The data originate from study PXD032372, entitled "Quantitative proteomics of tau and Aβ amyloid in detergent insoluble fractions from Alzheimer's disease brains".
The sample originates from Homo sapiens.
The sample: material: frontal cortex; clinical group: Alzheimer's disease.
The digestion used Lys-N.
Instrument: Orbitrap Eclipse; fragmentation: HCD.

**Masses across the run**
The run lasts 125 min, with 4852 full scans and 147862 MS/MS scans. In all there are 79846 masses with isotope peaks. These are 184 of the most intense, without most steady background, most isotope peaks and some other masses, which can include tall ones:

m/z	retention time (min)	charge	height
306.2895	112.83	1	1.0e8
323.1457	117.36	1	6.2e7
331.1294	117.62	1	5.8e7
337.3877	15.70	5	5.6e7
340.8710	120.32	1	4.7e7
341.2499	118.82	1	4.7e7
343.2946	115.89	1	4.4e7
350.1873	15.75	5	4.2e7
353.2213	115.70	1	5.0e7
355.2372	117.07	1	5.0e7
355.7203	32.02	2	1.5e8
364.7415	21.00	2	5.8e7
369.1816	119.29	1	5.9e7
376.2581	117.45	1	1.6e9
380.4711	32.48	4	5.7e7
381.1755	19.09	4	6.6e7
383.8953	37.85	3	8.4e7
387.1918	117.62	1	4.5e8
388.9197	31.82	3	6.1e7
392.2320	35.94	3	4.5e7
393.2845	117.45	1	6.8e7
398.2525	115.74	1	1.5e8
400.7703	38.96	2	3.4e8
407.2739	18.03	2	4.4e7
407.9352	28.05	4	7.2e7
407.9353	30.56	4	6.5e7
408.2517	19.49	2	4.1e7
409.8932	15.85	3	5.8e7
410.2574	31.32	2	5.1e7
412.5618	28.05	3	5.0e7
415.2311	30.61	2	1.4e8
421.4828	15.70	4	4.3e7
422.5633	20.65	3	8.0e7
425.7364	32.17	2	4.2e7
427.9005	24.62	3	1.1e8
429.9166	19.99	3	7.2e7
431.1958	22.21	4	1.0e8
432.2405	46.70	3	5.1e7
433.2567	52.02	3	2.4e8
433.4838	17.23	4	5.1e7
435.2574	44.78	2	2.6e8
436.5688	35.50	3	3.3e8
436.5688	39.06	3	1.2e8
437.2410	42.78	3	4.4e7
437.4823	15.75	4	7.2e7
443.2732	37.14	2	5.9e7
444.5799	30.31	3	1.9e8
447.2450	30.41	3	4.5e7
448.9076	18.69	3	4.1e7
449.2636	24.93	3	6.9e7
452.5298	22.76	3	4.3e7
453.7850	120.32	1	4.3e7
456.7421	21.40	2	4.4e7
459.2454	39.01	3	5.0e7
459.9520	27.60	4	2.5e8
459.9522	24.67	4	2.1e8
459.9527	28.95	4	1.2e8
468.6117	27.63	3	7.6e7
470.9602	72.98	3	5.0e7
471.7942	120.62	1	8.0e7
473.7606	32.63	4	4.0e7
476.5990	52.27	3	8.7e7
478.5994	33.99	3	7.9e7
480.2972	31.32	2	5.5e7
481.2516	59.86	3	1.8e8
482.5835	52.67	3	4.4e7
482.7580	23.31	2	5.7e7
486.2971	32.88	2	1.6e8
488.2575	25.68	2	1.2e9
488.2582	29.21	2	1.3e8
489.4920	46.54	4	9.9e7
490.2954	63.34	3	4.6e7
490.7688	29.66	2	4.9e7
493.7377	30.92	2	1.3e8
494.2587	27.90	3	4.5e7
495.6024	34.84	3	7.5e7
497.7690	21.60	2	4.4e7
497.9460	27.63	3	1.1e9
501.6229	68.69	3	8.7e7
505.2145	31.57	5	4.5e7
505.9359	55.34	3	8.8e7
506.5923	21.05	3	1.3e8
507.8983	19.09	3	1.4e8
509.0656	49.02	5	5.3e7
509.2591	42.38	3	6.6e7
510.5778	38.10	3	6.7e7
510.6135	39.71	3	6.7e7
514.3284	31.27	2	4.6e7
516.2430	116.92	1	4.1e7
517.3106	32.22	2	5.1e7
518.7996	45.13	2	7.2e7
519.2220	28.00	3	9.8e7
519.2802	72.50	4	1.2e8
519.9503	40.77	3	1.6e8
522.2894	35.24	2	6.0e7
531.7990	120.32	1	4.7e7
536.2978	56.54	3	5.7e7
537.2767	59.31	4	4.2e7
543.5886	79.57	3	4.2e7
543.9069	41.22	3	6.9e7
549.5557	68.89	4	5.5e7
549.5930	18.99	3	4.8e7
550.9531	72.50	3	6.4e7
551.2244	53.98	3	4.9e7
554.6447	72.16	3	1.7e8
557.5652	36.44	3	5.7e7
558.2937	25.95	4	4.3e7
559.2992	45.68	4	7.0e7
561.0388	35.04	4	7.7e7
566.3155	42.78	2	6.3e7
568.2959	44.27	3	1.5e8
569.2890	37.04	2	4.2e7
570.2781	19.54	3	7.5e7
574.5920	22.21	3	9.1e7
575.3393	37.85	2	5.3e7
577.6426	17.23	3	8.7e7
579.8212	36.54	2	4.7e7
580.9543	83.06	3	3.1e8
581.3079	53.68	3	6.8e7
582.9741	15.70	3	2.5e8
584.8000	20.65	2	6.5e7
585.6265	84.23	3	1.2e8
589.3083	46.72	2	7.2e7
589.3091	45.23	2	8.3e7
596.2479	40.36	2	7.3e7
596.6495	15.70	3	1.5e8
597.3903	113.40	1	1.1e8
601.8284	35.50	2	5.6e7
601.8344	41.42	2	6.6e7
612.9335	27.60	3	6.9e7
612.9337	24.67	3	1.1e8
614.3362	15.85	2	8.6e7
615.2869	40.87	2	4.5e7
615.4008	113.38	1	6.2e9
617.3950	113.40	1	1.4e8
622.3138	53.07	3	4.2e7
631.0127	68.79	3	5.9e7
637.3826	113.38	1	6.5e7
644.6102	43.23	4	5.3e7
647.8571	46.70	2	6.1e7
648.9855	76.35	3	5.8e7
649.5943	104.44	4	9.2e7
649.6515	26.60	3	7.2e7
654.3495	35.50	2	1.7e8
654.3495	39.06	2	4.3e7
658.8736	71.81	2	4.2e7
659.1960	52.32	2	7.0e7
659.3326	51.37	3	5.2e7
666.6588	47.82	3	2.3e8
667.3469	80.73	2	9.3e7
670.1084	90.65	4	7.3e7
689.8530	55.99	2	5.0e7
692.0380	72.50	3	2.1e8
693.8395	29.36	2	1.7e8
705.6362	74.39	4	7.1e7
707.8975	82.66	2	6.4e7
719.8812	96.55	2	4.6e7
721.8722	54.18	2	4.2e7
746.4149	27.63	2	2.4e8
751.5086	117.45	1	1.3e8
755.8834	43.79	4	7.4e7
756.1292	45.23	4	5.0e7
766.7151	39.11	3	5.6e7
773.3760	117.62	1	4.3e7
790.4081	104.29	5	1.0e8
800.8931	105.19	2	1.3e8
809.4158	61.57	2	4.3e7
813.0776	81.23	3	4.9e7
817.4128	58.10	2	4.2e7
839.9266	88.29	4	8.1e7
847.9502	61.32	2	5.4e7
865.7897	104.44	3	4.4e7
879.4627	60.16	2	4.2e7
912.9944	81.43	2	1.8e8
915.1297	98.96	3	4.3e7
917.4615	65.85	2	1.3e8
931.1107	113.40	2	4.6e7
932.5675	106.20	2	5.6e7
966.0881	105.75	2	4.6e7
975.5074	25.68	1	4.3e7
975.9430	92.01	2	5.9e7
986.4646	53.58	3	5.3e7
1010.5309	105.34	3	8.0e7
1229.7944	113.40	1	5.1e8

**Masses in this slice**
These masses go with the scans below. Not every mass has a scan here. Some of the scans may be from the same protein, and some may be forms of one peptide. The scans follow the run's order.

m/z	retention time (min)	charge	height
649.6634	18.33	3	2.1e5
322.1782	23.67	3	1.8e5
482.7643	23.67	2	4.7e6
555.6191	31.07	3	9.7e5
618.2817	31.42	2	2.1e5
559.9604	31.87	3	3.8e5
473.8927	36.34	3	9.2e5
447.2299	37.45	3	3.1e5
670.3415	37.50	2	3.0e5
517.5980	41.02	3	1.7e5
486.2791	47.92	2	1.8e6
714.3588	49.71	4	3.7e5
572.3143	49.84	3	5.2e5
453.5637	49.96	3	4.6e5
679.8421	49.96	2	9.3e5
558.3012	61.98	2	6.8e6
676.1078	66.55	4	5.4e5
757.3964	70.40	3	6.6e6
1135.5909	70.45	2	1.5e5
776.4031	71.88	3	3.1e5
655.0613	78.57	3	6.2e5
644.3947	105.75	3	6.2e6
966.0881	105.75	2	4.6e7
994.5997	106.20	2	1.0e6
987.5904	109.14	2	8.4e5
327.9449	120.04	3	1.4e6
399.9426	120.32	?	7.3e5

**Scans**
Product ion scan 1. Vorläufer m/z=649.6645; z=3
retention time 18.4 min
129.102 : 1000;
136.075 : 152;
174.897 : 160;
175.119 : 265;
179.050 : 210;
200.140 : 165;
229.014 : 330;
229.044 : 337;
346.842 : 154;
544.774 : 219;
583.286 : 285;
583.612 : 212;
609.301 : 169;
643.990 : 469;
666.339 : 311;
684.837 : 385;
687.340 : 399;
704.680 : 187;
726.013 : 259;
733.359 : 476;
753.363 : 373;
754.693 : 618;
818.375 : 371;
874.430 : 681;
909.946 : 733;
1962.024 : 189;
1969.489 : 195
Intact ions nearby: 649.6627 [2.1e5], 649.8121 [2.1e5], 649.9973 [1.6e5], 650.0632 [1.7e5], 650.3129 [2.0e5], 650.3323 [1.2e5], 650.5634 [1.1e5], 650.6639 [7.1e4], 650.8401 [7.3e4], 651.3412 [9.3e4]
Identified fragments:
* 175.119 = y1
* 684.837 = y11++
* 753.363 = y12++
* 874.430 = y14++
* 583.286 = y14+++
* 909.946 = y15++
* 200.140 = b2
* 643.990 = p-NH3+++
Leading candidate: KALEHHRSEIQAEQDR, high, 90%
From: MICOS complex subunit MIC60 (IMMT, Q16891)

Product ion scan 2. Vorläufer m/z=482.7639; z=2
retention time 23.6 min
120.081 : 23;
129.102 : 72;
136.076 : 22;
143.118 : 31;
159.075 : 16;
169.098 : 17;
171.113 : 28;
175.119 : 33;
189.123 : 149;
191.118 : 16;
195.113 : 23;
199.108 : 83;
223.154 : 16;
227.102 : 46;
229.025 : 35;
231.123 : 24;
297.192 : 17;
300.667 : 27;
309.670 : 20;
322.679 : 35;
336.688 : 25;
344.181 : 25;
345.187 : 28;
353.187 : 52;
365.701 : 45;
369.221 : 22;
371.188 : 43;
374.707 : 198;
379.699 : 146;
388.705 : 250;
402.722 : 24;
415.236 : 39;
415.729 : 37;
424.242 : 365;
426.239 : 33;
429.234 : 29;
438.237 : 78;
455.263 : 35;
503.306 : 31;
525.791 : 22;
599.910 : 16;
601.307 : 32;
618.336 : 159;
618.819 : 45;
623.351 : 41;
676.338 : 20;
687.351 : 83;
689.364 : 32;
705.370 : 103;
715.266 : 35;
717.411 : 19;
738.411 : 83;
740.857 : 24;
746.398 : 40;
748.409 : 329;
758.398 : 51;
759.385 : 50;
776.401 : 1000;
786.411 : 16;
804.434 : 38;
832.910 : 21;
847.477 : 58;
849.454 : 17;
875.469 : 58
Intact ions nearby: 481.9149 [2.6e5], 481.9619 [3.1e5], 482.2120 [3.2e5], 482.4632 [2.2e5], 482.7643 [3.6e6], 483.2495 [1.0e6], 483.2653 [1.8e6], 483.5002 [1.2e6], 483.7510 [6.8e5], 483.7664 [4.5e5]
Identified fragments:
* 189.123 = y2
* 503.306 = b4
* 618.336 = b5
* 309.670 = b5++
* 705.370 = b6
* 353.187 = b6++
* 776.401 = b7
* 388.705 = b7++
* 875.469 = b8
* 438.237 = b8++
* 171.113 = y2-H2O
* 601.307 = b5-NH3
* 300.667 = b5-H2O++
* 687.351 = b6-H2O
* 344.181 = b6-H2O++
* 758.398 = b7-H2O
* 379.699 = b7-H2O++
* 429.234 = b8-H2O++
* 748.409 = a7
* 847.477 = a8
* 159.075 = int. SA
* 120.081 = immonium F
Leading candidate: KRAFDSAVA, very high, 99%
From: MICOS complex subunit MIC60 (IMMT, Q16891)

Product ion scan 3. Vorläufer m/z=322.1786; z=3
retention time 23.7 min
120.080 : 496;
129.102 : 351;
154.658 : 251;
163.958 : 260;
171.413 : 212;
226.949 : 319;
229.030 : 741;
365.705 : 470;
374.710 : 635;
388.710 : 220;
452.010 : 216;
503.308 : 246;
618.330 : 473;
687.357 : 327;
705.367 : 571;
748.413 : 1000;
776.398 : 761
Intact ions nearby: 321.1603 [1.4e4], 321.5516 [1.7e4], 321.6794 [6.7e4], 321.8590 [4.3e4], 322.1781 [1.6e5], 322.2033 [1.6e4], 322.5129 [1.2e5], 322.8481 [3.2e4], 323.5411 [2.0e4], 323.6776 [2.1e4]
The same neutral mass as scan 2, at another charge and at about the same time. Recurring here: that scan's b4, b5, b6, b7 and b7++.
Identified fragments:
* 503.308 = b4
* 618.330 = b5
* 705.367 = b6
* 776.398 = b7
* 388.710 = b7++
* 687.357 = b6-H2O
* 748.413 = a7
* 120.080 = immonium F
Leading candidate: KRAFDSAVA, very high, 98%
From: MICOS complex subunit MIC60 (IMMT, Q16891)

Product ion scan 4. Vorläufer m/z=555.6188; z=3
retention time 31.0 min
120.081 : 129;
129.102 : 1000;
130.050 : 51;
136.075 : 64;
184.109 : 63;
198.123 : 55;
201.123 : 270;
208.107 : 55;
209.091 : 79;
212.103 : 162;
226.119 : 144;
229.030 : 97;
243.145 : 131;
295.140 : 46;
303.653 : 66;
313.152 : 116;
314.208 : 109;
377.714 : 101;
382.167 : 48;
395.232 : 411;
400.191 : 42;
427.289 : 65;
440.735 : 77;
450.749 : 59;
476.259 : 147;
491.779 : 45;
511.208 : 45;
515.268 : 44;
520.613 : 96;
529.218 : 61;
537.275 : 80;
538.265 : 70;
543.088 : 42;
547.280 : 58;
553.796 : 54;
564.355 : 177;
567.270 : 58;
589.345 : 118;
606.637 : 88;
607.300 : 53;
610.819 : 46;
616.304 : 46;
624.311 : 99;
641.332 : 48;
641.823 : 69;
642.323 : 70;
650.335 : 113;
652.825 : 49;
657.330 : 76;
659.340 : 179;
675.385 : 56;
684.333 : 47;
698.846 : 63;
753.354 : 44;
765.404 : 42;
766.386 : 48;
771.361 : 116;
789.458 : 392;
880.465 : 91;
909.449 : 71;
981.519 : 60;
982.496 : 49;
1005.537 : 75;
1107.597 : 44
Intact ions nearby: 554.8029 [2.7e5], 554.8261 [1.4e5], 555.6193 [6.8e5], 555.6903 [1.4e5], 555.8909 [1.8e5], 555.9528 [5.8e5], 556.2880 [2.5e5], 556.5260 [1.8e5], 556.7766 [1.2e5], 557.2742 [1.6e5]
Identified fragments: none made
Leading candidate: no peptide assigned

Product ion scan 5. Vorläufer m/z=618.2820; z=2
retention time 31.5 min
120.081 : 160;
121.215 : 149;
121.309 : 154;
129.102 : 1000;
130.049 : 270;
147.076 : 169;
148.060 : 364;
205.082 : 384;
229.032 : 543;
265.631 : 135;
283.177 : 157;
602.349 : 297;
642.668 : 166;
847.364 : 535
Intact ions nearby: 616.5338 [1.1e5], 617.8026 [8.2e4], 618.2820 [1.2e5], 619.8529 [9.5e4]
Identified fragments:
* 148.060 = y1
* 205.082 = y2
* 847.364 = b8
* 130.049 = y1-H2O
Leading candidate: KAAMDNSEIAGE, high, 90%
From: MICOS complex subunit MIC60 (IMMT, Q16891)

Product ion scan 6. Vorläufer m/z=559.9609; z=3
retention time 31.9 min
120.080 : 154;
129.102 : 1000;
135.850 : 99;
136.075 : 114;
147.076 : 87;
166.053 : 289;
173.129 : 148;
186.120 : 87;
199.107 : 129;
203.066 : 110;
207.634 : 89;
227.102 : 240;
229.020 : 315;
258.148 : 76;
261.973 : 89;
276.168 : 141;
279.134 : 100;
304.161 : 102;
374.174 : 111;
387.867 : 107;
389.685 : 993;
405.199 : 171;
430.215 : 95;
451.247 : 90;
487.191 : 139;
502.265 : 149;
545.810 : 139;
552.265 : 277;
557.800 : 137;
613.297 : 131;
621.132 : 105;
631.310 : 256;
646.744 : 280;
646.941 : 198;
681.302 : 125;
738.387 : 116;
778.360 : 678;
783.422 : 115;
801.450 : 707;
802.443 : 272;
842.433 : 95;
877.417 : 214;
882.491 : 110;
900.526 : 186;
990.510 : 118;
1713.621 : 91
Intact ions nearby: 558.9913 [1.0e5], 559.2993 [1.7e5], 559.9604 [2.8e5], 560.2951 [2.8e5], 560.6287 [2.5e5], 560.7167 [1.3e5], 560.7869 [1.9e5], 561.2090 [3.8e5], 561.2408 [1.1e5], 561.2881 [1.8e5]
Identified fragments:
* 405.199 = y3
* 552.265 = y4
* 681.302 = y5
* 778.360 = y6
* 389.685 = y6++
* 877.417 = y7
* 129.102 = b2++
* 801.450 = b8
* 900.526 = b9
* 430.215 = y7-H2O++
* 783.422 = b8-H2O
* 882.491 = b9-H2O
* 199.107 = int. PE-CO
* 227.102 = int. PE
* 276.168 = int. FK
* 502.265 = int. PEFK
* 631.310 = int. PEFKE
* 120.080 = immonium F
Leading candidate: KKVESTGAVPEFKEE, high, 90%
From: Hydroxysteroid dehydrogenase-like protein 2 (HSDL2, Q6YN16)

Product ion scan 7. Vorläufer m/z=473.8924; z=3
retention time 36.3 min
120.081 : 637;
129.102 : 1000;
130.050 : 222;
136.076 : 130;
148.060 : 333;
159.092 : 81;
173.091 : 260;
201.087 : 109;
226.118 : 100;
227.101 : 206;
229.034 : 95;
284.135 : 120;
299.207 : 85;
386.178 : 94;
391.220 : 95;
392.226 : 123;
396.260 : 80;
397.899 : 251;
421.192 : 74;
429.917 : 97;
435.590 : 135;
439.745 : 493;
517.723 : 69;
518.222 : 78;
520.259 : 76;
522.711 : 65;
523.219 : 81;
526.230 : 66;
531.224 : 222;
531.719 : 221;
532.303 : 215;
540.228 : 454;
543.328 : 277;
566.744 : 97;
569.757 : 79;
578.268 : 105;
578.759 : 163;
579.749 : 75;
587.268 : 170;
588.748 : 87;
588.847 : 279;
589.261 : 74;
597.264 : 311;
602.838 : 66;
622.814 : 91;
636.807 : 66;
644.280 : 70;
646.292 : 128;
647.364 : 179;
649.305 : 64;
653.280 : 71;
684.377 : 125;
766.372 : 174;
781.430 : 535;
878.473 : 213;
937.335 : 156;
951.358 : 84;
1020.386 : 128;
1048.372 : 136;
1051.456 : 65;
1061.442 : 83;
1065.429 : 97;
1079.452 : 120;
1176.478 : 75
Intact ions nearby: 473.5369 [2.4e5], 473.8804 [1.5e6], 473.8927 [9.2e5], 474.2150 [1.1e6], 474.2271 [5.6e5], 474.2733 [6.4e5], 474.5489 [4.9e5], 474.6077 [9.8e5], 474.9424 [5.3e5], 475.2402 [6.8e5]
Identified fragments:
* 148.060 = y1
* 766.372 = y6
* 646.292 = y10++
* 587.268 = b9++
* 636.807 = b10++
* 130.050 = y1-H2O
* 578.268 = b9-H2O++
* 578.759 = b9-NH3++
* 120.081 = immonium F
* 159.092 = immonium W
Leading candidate: KWDSHFRESVE, high, 90%
From: MICOS complex subunit MIC60 (IMMT, Q16891)
Looks chimeric with: KAVPFPPSHRLTA [z=3] - b3 299.207, b4 396.260, b5 543.328, y6 684.377, y7 781.430

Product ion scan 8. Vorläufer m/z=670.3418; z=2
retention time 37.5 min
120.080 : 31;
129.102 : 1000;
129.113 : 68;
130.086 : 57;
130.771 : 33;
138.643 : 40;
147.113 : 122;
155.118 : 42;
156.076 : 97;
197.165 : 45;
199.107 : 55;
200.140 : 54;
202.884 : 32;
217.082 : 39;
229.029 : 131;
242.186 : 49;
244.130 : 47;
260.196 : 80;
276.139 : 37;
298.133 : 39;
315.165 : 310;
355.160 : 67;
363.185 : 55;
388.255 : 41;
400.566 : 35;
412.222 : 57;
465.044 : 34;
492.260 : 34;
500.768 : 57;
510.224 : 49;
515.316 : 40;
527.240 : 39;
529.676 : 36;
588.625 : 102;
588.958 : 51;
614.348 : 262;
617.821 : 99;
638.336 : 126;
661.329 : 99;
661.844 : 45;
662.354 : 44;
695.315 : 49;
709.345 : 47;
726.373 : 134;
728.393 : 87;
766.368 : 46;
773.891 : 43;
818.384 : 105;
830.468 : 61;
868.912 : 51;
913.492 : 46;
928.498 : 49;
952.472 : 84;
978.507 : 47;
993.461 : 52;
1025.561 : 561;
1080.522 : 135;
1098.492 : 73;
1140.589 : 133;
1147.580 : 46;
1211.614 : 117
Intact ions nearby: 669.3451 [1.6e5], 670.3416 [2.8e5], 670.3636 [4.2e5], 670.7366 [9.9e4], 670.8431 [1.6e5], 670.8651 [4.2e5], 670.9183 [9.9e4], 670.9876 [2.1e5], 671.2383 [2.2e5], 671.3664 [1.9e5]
Identified fragments:
* 363.185 = y3
* 510.224 = y4
* 1098.492 = y10
* 242.186 = b2
* 515.316 = b5
* 830.468 = b8
* 617.821 = b11++
* 217.082 = y2-H2O
* 993.461 = y9-H2O
* 1147.580 = y11-CH4SO
* 913.492 = b9-CH4SO
* 661.329 = p-H2O++
Leading candidate: KISSVSEVM[+15.9949]KES, high, 90%
From: MICOS complex subunit MIC60 (IMMT, Q16891)
Looks chimeric with: KADPSLNPEQLK [z=2] - y1 147.113, b2 200.140, y2 260.196, b3 315.165, y3 388.255, y5 614.348, b7 726.373, y6 728.393, b9 952.472, y9 1025.561, y10 1140.589

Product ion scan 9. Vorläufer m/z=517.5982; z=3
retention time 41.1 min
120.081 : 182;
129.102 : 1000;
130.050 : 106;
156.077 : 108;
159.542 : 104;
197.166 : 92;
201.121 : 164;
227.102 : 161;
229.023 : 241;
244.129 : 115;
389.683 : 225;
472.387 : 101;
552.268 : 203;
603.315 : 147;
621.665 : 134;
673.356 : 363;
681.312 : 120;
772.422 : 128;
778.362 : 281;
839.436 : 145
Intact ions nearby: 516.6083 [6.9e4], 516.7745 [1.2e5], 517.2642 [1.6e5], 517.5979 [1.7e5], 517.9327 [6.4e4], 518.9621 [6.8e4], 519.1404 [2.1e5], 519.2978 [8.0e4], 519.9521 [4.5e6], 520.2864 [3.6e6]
Identified fragments:
* 552.268 = y4
* 681.312 = y5
* 778.362 = y6
* 389.683 = y6++
* 673.356 = b7
* 772.422 = b8
* 130.050 = y1-H2O
* 120.081 = immonium F
Leading candidate: KVESTGAVPEFKEE selected as M+1, high, 90%
From: Hydroxysteroid dehydrogenase-like protein 2 (HSDL2, Q6YN16)

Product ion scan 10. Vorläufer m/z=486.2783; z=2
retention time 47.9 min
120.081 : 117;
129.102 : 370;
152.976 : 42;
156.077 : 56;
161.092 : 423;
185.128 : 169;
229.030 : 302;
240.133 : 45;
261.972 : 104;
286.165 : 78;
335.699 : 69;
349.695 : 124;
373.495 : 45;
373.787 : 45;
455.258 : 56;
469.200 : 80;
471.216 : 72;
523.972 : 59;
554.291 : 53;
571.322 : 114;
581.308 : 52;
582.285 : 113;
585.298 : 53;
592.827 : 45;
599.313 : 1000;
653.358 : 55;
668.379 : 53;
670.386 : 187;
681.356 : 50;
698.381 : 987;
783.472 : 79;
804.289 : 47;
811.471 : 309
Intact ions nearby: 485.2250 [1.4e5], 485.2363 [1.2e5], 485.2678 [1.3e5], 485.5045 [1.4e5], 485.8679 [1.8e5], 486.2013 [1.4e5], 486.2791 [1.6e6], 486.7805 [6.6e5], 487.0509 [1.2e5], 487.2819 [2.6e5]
Identified fragments:
* 161.092 = y2
* 599.313 = b6
* 698.381 = b7
* 349.695 = b7++
* 811.471 = b8
* 469.200 = b5-NH3
* 581.308 = b6-H2O
* 582.285 = b6-NH3
* 681.356 = b7-NH3
* 571.322 = a6
* 670.386 = a7
* 783.472 = a8
* 185.128 = int. IA
Leading candidate: KDGANIVIAA, high, 90%
From: Hydroxysteroid dehydrogenase-like protein 2 (HSDL2, Q6YN16)

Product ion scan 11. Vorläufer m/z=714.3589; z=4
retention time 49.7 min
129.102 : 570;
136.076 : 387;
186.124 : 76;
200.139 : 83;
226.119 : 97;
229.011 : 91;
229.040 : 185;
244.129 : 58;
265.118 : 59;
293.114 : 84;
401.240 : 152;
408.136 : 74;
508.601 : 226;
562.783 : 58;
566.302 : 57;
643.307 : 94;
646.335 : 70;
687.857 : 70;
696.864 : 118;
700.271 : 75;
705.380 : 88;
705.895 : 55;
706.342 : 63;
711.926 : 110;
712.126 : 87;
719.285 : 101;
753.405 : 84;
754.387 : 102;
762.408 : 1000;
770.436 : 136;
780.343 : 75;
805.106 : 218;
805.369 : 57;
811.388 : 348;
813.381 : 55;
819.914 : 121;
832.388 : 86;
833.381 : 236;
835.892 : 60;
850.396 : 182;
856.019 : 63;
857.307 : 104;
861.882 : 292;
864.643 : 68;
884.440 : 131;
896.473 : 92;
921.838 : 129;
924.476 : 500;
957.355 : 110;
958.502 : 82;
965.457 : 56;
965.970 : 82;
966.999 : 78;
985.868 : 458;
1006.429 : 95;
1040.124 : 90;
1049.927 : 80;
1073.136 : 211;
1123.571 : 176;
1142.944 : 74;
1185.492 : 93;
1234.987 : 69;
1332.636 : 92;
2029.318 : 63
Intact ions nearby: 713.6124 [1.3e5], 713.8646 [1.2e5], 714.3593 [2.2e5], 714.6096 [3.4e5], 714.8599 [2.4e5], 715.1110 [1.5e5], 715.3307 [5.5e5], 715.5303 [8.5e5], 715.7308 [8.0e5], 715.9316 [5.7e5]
Identified fragments:
* 401.240 = y4
* 770.436 = y8
* 958.502 = y10
* 762.408 = y15++
* 508.601 = y15+++
* 819.914 = y16++
* 884.440 = y17++
* 965.970 = y18++
* 643.307 = b7
* 811.388 = b9
* 924.476 = b10
* 753.405 = y8-NH3
* 705.380 = y14-NH3++
* 226.119 = int. GPA
* 408.136 = int. YED
* 136.076 = immonium Y
Leading candidate: KEAAGEGPALYEDPPDQKTSPSGKPATL, high, 90%
From: DNA repair nuclease/redox regulator APEX1 (APEX1, P27695)

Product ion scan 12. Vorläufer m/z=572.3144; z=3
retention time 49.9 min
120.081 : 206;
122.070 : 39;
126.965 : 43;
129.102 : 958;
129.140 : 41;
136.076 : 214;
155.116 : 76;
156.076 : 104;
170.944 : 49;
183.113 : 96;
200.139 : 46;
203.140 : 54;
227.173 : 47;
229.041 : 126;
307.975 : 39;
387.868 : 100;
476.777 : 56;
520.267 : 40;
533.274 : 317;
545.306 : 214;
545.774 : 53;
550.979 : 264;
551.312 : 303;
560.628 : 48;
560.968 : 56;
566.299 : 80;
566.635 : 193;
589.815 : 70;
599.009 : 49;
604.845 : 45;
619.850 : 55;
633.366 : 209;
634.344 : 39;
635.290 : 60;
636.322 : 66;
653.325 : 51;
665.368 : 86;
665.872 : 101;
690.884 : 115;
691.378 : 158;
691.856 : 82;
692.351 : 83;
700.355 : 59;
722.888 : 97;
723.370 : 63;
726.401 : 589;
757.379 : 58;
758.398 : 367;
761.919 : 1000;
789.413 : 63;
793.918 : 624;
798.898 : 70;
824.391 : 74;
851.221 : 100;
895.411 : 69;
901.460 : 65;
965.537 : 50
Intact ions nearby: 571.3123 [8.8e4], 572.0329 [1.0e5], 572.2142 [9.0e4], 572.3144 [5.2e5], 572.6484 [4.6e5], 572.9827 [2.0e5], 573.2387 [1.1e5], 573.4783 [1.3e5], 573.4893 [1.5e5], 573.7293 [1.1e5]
Identified fragments:
* 203.140 = y2
* 665.368 = y12++
* 722.888 = y13++
* 758.398 = y14++
* 793.918 = y15++
* 200.139 = b2
* 700.355 = b13++
* 965.537 = y9-NH3
* 633.366 = y12-CH4SO++
* 690.884 = y13-CH4SO++
* 726.401 = y14-CH4SO++
* 761.919 = y15-CH4SO++
* 183.113 = b2-NH3
* 550.979 = p-CH4SO+++
* 566.635 = p-NH3+++
* 551.312 = p-CH4SO+++ isotope
* 665.872 = y12++ isotope
Leading candidate: KAADM[+15.9949]LSGPRRAEILA, high, 90%
From: Delta-1-pyrroline-5-carboxylate dehydrogenase, mitochondrial (ALDH4A1, P30038)

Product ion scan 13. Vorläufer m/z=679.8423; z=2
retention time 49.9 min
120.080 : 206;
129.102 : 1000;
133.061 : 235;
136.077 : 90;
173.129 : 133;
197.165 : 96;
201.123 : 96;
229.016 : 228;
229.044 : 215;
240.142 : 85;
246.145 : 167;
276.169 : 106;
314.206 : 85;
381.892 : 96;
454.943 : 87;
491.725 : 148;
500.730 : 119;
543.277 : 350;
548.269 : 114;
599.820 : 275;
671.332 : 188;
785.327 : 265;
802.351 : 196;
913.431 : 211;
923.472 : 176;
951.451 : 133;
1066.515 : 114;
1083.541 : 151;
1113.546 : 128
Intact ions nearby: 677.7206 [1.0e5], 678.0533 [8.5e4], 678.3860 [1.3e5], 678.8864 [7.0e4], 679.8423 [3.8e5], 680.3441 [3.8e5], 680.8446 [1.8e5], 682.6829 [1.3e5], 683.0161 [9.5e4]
Identified fragments:
* 133.061 = y1
* 246.145 = y2
* 923.472 = y8
* 276.169 = b2
* 785.327 = b6
* 913.431 = b7
* 500.730 = b8++
* 1113.546 = b9
* 491.725 = b8-H2O++
* 548.269 = b9-H2O++
* 671.332 = p-NH3++
* 314.206 = int. SLL
* 120.080 = immonium F
* 136.077 = immonium Y
Leading candidate: KFC[+57.0215]YADKSLLN, very high, 99%
From: Delta-1-pyrroline-5-carboxylate dehydrogenase, mitochondrial (ALDH4A1, P30038)

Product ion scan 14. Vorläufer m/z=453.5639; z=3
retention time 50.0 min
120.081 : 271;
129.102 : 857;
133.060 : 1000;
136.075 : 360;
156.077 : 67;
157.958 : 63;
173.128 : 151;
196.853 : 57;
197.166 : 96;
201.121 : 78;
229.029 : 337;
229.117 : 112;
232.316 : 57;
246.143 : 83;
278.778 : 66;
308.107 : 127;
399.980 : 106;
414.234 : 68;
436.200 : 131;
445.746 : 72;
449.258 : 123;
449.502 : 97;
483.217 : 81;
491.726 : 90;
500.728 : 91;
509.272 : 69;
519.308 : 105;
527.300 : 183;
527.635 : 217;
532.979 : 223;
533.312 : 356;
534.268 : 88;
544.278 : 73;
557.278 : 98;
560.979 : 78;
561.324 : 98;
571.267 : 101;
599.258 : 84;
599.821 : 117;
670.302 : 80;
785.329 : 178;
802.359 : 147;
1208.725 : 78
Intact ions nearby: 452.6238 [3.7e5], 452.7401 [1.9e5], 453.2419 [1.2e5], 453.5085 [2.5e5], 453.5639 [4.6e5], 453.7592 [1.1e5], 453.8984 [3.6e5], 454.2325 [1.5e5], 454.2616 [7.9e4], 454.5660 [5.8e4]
The same neutral mass as scan 13, at another charge and at about the same time. The peaks in common include that scan's b6, b8++, y1 and y2.
Identified fragments:
* 133.060 = y1
* 246.143 = y2
* 436.200 = b3
* 599.258 = b4
* 670.302 = b5
* 785.329 = b6
* 500.728 = b8++
* 557.278 = b9++
* 229.117 = y2-NH3
* 491.726 = b8-H2O++
* 571.267 = a4
* 120.081 = immonium F
* 136.075 = immonium Y
Leading candidate: KFC[+57.0215]YADKSLLN, very high, 99%
From: Delta-1-pyrroline-5-carboxylate dehydrogenase, mitochondrial (ALDH4A1, P30038)

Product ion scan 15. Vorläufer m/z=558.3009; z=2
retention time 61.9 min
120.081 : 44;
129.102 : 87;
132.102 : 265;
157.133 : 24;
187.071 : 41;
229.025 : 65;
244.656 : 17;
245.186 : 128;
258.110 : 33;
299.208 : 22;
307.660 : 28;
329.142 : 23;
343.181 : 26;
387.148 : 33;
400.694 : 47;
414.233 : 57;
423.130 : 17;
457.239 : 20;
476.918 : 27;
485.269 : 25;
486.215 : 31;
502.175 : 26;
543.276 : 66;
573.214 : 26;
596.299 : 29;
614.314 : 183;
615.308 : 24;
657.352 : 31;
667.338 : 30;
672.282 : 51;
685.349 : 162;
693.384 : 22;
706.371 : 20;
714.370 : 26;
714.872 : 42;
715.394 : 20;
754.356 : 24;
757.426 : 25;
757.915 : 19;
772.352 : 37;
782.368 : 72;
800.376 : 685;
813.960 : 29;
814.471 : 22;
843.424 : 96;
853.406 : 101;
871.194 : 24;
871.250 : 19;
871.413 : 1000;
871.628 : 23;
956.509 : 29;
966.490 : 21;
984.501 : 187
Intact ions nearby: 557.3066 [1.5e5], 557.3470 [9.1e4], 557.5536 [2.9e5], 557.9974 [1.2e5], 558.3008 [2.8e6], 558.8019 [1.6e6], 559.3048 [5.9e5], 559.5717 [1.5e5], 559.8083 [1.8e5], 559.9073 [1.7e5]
Identified fragments:
* 132.102 = y1
* 245.186 = y2
* 299.208 = b3
* 414.233 = b4
* 543.276 = b5
* 614.314 = b6
* 307.660 = b6++
* 685.349 = b7
* 343.181 = b7++
* 800.376 = b8
* 400.694 = b8++
* 871.413 = b9
* 984.501 = b10
* 596.299 = b6-H2O
* 667.338 = b7-H2O
* 782.368 = b8-H2O
* 853.406 = b9-H2O
* 966.490 = b10-H2O
* 657.352 = a7
* 843.424 = a9
* 956.509 = a10
* 187.071 = int. AD
* 258.110 = int. AAD
* 329.142 = int. AADA
* 387.148 = int. DEAA
Leading candidate: KAVDEAADALL, very high, 99%
From: MICOS complex subunit MIC60 (IMMT, Q16891)

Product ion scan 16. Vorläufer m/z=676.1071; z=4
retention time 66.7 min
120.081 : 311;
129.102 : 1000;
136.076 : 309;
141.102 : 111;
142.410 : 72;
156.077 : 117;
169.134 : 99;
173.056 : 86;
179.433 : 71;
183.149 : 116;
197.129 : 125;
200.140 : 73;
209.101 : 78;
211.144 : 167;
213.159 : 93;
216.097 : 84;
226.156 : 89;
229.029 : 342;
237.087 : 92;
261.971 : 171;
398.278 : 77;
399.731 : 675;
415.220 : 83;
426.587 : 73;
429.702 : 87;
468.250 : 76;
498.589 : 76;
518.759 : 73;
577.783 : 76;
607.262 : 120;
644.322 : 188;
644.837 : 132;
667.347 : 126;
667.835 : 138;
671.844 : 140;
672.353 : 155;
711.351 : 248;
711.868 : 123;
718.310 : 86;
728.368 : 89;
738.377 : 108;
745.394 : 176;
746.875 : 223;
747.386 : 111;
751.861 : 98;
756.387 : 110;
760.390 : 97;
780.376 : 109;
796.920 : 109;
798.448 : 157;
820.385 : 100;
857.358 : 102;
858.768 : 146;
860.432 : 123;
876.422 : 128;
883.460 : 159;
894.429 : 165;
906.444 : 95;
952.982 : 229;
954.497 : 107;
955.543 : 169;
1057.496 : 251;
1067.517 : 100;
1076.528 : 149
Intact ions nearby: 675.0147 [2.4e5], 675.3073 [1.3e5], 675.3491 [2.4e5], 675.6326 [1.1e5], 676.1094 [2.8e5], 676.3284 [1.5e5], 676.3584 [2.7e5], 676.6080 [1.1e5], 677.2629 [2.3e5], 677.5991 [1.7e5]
Identified fragments:
* 415.220 = y4
* 798.448 = y7
* 399.731 = y7++
* 711.351 = y12++
* 746.875 = y13++
* 226.156 = b2
* 883.460 = b8
* 173.056 = y2-NH3
* 738.377 = y13-NH3++
* 1067.517 = y19-NH3++
* 211.144 = b4-NH3++
* 671.844 = p-NH3++++
Leading candidate: KPLVLC[+57.0215]GDLNVAHEEIDLRNPKGN, low, 60%
From: DNA repair nuclease/redox regulator APEX1 (APEX1, P27695), if the peptide is right

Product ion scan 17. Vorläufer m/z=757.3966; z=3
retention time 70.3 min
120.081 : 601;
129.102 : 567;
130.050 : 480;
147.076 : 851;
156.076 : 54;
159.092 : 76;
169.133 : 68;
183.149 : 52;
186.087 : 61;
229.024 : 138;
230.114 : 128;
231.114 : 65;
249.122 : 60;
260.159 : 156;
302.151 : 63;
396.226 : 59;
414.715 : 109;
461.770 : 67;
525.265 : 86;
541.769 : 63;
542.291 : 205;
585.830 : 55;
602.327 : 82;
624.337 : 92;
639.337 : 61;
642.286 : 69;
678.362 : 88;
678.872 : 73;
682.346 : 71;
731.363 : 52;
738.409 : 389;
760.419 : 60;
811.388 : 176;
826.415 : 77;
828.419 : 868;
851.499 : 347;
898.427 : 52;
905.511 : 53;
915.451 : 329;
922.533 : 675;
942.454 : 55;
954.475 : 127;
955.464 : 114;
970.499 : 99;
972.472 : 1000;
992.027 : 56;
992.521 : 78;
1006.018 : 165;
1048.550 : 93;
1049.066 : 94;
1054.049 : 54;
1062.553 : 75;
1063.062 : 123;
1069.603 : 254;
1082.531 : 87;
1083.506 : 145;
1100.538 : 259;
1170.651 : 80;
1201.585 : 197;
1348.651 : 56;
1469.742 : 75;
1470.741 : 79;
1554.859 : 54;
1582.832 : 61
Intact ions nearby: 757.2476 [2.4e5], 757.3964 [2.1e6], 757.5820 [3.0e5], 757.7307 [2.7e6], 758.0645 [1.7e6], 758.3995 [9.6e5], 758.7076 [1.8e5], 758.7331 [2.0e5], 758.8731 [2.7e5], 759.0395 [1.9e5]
Identified fragments:
* 147.076 = y1
* 260.159 = y2
* 602.327 = y5
* 731.363 = y6
* 828.419 = y7
* 414.715 = y7++
* 915.451 = y8
* 972.472 = y9
* 1100.538 = y10
* 1201.585 = y11
* 1348.651 = y12
* 542.291 = b5
* 639.337 = b6
* 738.409 = b7
* 851.499 = b8
* 922.533 = b9
* 461.770 = b9++
* 1069.603 = b10
* 1170.651 = b11
* 585.830 = b11++
* 678.362 = b13++
* 970.499 = b18++
* 1006.018 = b19++
* 1062.553 = b20++
* 130.050 = y1-NH3
* 811.388 = y7-NH3
* 898.427 = y8-NH3
* 954.475 = y9-H2O
* 955.464 = y9-NH3
* 1082.531 = y10-H2O
* 1083.506 = y10-NH3
* 541.769 = y10-H2O++
* 396.226 = b4-NH3
* 525.265 = b5-NH3
* 905.511 = b9-NH3
* 826.415 = b16-NH3++
* 1054.049 = b20-NH3++
* 186.087 = int. AN
* 230.114 = int. TQ
* 231.114 = int. FT-H2O
* 249.122 = int. FT
* 682.346 = int. PERDAL
* 120.081 = immonium F
* 1063.062 = b20++ isotope
Leading candidate: KVANEPVLAFTQGSPERDALQ, very high, 99%
From: Delta-1-pyrroline-5-carboxylate dehydrogenase, mitochondrial (ALDH4A1, P30038)

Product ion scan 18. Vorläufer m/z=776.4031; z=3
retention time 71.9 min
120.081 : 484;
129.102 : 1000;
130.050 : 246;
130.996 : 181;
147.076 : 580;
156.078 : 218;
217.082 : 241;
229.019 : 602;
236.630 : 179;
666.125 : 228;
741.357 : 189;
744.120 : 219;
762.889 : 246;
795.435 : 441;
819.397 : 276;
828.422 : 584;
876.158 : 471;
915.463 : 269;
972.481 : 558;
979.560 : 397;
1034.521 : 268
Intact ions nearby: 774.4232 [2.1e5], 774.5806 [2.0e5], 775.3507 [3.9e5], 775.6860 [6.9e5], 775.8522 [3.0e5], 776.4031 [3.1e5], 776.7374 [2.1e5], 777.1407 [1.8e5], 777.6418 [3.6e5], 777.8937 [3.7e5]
Identified fragments:
* 147.076 = y1
* 828.422 = y7
* 915.463 = y8
* 972.481 = y9
* 795.435 = b7
* 979.560 = b9
* 1034.521 = b19++
* 130.050 = y1-NH3
* 120.081 = immonium F
Leading candidate: KVANE[+57.0215]PVLAFTQGSPERDALQ, very low, 20%; else [+57.0215]-KVANEPVLAFTQGSPERDALQ, very low, 10%
The peaks do not settle the modification site.
From: Delta-1-pyrroline-5-carboxylate dehydrogenase, mitochondrial (ALDH4A1, P30038), if the peptide is right

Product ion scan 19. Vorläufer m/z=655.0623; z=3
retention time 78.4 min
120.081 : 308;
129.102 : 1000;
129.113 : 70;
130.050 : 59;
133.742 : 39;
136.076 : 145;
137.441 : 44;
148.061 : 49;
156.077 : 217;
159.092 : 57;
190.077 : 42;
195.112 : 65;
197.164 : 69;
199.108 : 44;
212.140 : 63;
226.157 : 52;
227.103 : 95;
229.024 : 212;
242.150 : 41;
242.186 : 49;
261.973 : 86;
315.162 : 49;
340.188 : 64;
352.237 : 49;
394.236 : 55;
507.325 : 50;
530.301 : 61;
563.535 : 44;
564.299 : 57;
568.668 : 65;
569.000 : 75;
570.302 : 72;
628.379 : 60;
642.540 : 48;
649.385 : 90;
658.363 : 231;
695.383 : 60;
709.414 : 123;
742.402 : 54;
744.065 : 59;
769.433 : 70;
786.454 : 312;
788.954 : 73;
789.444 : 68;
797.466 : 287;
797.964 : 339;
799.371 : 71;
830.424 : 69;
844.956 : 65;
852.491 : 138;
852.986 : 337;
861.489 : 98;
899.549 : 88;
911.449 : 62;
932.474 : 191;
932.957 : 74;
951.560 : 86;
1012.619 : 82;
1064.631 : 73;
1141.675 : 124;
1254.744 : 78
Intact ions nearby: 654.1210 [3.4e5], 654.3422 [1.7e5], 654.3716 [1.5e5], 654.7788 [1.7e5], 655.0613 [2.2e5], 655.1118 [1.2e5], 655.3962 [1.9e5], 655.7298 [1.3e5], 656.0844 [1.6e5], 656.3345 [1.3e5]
Identified fragments:
* 530.301 = y4
* 658.363 = y5
* 786.454 = y6
* 899.549 = y7
* 1012.619 = y8
* 1141.675 = y9
* 1254.744 = y10
* 797.466 = y13++
* 861.489 = y14++
* 242.186 = b2
* 709.414 = b6
* 951.560 = b8
* 1064.631 = b9
* 769.433 = y6-NH3
* 788.954 = y13-NH3++
* 852.491 = y14-H2O++
* 852.986 = y14-NH3++
* 352.237 = b3-H2O
* 649.385 = p-NH3+++
* 340.188 = int. PEI
* 129.113 = immonium R
* 797.964 = y13++ isotope
Leading candidate: KIQPEILELIKQQRLN, very high, 99%
From: Engulfment and cell motility protein 1 (ELMO1, Q92556) (or a close relative)

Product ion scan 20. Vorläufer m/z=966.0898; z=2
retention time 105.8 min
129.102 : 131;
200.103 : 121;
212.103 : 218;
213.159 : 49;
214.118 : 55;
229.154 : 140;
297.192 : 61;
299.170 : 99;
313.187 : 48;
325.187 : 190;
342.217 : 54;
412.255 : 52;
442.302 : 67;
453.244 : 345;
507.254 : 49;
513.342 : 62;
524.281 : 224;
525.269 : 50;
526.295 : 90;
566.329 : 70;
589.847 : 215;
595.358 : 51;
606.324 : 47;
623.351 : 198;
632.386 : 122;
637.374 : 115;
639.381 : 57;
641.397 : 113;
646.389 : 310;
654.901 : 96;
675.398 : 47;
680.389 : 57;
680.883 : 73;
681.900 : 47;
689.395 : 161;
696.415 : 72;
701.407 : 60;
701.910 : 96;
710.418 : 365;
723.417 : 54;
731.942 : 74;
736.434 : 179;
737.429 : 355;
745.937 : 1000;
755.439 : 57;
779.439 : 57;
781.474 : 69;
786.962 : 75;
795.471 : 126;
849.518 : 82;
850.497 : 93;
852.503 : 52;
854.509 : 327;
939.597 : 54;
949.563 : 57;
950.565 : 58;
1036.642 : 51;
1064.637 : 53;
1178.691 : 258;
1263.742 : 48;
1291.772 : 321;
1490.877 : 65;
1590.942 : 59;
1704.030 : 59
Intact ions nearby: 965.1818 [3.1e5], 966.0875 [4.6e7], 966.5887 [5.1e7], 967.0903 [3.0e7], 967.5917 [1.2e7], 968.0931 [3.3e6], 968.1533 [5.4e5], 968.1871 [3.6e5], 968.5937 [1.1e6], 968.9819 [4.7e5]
Identified fragments:
* 229.154 = y2
* 442.302 = b4
* 513.342 = b5
* 641.397 = b6
* 755.439 = b8
* 854.509 = b9
* 1064.637 = b11
* 1178.691 = b12
* 589.847 = b12++
* 1291.772 = b13
* 646.389 = b13++
* 710.418 = b14++
* 1490.877 = b15
* 745.937 = b15++
* 795.471 = b16++
* 850.497 = y8-NH3
* 737.429 = b8-H2O
* 950.565 = b10-NH3
* 701.407 = b14-H2O++
* 701.910 = b14-NH3++
* 786.962 = b16-NH3++
* 200.103 = int. AQ
* 212.103 = int. PN
* 213.159 = int. VL
* 214.118 = int. GGV
* 299.170 = int. QAV
* 313.187 = int. IAQ
* 325.187 = int. LPN
* 412.255 = int. IQAV
* 453.244 = int. PNIQ
* 524.281 = int. PNIQA
* 623.351 = int. PNIQAV
Leading candidate: KVTIAQGGVLPNIQAVLLP, very high, 99%
From: Histone H2A type 2-A (H2AC18, Q6FI13) (or a close relative)

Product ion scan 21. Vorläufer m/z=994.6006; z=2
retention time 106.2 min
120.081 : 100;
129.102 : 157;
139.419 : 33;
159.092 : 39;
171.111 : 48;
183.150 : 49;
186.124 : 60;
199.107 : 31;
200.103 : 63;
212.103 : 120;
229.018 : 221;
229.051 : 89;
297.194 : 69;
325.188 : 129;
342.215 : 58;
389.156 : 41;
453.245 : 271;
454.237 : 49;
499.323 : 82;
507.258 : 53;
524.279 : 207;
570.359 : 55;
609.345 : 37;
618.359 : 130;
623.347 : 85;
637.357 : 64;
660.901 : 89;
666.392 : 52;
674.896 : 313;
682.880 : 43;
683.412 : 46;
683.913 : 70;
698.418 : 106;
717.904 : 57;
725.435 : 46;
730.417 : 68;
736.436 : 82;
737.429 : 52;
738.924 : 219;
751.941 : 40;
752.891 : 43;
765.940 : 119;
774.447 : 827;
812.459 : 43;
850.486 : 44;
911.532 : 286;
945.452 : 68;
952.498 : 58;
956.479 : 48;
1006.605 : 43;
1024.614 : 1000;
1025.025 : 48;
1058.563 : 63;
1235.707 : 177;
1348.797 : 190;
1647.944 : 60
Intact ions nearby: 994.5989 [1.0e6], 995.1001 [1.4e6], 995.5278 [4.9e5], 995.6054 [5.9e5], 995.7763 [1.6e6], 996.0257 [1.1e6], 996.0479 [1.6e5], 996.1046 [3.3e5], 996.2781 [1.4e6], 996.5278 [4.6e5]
Against scan 20, this peptide measures about 57.02 Da heavier. Shifted by that mass: that scan's b4 to 499.323 (b5 here), b5 to 570.359 (b6 here), b6 to 698.418 (b7 here), b8 to 812.459 (b9 here), b9 to 911.532 (b10 here).
Identified fragments:
* 186.124 = b2
* 499.323 = b5
* 570.359 = b6
* 698.418 = b7
* 812.459 = b9
* 911.532 = b10
* 1024.614 = b11
* 1235.707 = b13
* 618.359 = b13++
* 1348.797 = b14
* 674.896 = b14++
* 738.924 = b15++
* 774.447 = b16++
* 737.429 = b8-H2O
* 1006.605 = b11-H2O
* 609.345 = b13-H2O++
* 666.392 = b14-NH3++
* 730.417 = b15-NH3++
* 765.940 = b16-NH3++
* 171.111 = int. AV
* 200.103 = int. AQ
* 212.103 = int. PN
* 325.188 = int. LPN
* 453.245 = int. PNIQ
* 524.279 = int. PNIQA
* 623.347 = int. PNIQAV
Leading candidate: GKVTIAQGGVLPNIQAVLLP, high, 85%

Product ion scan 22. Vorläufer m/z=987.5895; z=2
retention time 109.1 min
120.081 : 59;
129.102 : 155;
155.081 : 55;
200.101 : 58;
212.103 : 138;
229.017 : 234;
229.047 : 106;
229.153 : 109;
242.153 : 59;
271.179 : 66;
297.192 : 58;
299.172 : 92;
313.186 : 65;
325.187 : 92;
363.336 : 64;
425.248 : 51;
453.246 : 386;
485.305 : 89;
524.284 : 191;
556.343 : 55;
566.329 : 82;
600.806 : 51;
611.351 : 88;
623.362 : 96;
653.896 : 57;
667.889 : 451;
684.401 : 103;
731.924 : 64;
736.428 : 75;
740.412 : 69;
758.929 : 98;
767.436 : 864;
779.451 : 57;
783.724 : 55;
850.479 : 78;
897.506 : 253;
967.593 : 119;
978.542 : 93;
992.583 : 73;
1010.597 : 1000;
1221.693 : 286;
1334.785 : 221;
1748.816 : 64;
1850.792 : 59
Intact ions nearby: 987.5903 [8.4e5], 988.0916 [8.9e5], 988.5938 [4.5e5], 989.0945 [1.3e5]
Identified fragments:
* 229.153 = y2
* 271.179 = b2
* 485.305 = b4
* 556.343 = b5
* 684.401 = b6
* 897.506 = b9
* 1010.597 = b10
* 1221.693 = b12
* 611.351 = b12++
* 1334.785 = b13
* 667.889 = b13++
* 731.924 = b14++
* 767.436 = b15++
* 992.583 = b10-H2O
* 758.929 = b15-NH3++
* 200.101 = int. AQ
* 212.103 = int. PN
* 299.172 = int. QAV
* 313.186 = int. IAQ
* 325.187 = int. LPN
* 453.246 = int. PNIQ
* 524.284 = int. PNIQA
Leading candidate: [+43.0058]-KVTIAQGGVLPNIQAVLLP, very low, 30%
From: Histone H2A type 2-A (H2AC18, Q6FI13) (or a close relative), if the peptide is right

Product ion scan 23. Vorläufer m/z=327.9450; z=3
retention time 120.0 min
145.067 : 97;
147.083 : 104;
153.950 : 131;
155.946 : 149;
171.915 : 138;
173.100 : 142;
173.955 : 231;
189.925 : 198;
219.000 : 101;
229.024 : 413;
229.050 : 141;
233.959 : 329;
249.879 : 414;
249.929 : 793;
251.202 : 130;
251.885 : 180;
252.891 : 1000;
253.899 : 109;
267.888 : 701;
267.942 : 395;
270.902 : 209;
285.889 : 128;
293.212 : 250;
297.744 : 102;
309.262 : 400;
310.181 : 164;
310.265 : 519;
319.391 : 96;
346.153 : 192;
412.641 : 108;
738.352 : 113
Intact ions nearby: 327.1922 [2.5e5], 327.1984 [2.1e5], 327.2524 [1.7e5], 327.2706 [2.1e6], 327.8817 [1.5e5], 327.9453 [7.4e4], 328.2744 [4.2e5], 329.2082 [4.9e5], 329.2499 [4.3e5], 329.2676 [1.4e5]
Identified fragments: none made
Leading candidate: unidentified

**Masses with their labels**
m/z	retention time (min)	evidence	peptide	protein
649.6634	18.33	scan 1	KALEHHRSEIQAEQDR	IMMT
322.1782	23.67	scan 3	KRAFDSAVA	IMMT
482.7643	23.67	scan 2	KRAFDSAVA	IMMT
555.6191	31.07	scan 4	unassigned	-
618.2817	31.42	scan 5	KAAMDNSEIAGE	IMMT
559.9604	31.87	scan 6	KKVESTGAVPEFKEE	HSDL2
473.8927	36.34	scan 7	KWDSHFRESVE	IMMT
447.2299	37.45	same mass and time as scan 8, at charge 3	KISSVSEVM[+15.9949]KES	IMMT
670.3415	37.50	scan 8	KISSVSEVM[+15.9949]KES	IMMT
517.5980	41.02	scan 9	KVESTGAVPEFKEE selected as M+1	HSDL2
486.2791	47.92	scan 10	KDGANIVIAA	HSDL2
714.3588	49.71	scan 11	KEAAGEGPALYEDPPDQKTSPSGKPATL	APEX1
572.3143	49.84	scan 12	KAADM[+15.9949]LSGPRRAEILA	ALDH4A1
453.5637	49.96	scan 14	KFC[+57.0215]YADKSLLN	ALDH4A1
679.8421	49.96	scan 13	KFC[+57.0215]YADKSLLN	ALDH4A1
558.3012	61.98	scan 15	KAVDEAADALL	IMMT
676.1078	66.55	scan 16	KPLVLC[+57.0215]GDLNVAHEEIDLRNPKGN (uncertain)	APEX1, if the peptide is right
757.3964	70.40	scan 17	KVANEPVLAFTQGSPERDALQ	ALDH4A1
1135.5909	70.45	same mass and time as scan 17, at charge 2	KVANEPVLAFTQGSPERDALQ	ALDH4A1
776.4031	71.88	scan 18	KVANE[+57.0215]PVLAFTQGSPERDALQ (only a guess)	ALDH4A1, if the peptide is right
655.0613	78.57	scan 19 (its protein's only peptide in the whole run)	KIQPEILELIKQQRLN	ELMO1 (or a close relative) (rests on one peptide)
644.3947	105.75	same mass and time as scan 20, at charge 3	KVTIAQGGVLPNIQAVLLP	H2AC18 (or a close relative)
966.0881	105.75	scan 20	KVTIAQGGVLPNIQAVLLP	H2AC18 (or a close relative)
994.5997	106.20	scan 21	GKVTIAQGGVLPNIQAVLLP	-
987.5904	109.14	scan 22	[+43.0058]-KVTIAQGGVLPNIQAVLLP (only a guess)	H2AC18 (or a close relative), if the peptide is right
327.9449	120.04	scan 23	unassigned	-
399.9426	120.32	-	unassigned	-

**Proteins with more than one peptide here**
- Scans 1, 2, 3, 5, 7, 8 and 15: 6 peptides of MICOS complex subunit MIC60 (IMMT, Q16891). These scans cover residues 66-76, 110-121, 257-268, 286-296 and 442-466 of its 758 residues.
- Scans 6, 9 and 10: 3 peptides of Hydroxysteroid dehydrogenase-like protein 2 (HSDL2, Q6YN16). These scans cover residues 32-41 and 283-297 of its 418 residues.
- Scans 12, 13, 14 and 17: 3 peptides of Delta-1-pyrroline-5-carboxylate dehydrogenase, mitochondrial (ALDH4A1, P30038). These scans cover residues 31-51, 93-103 and 130-145 of its 563 residues. Scan 18 may belong here too.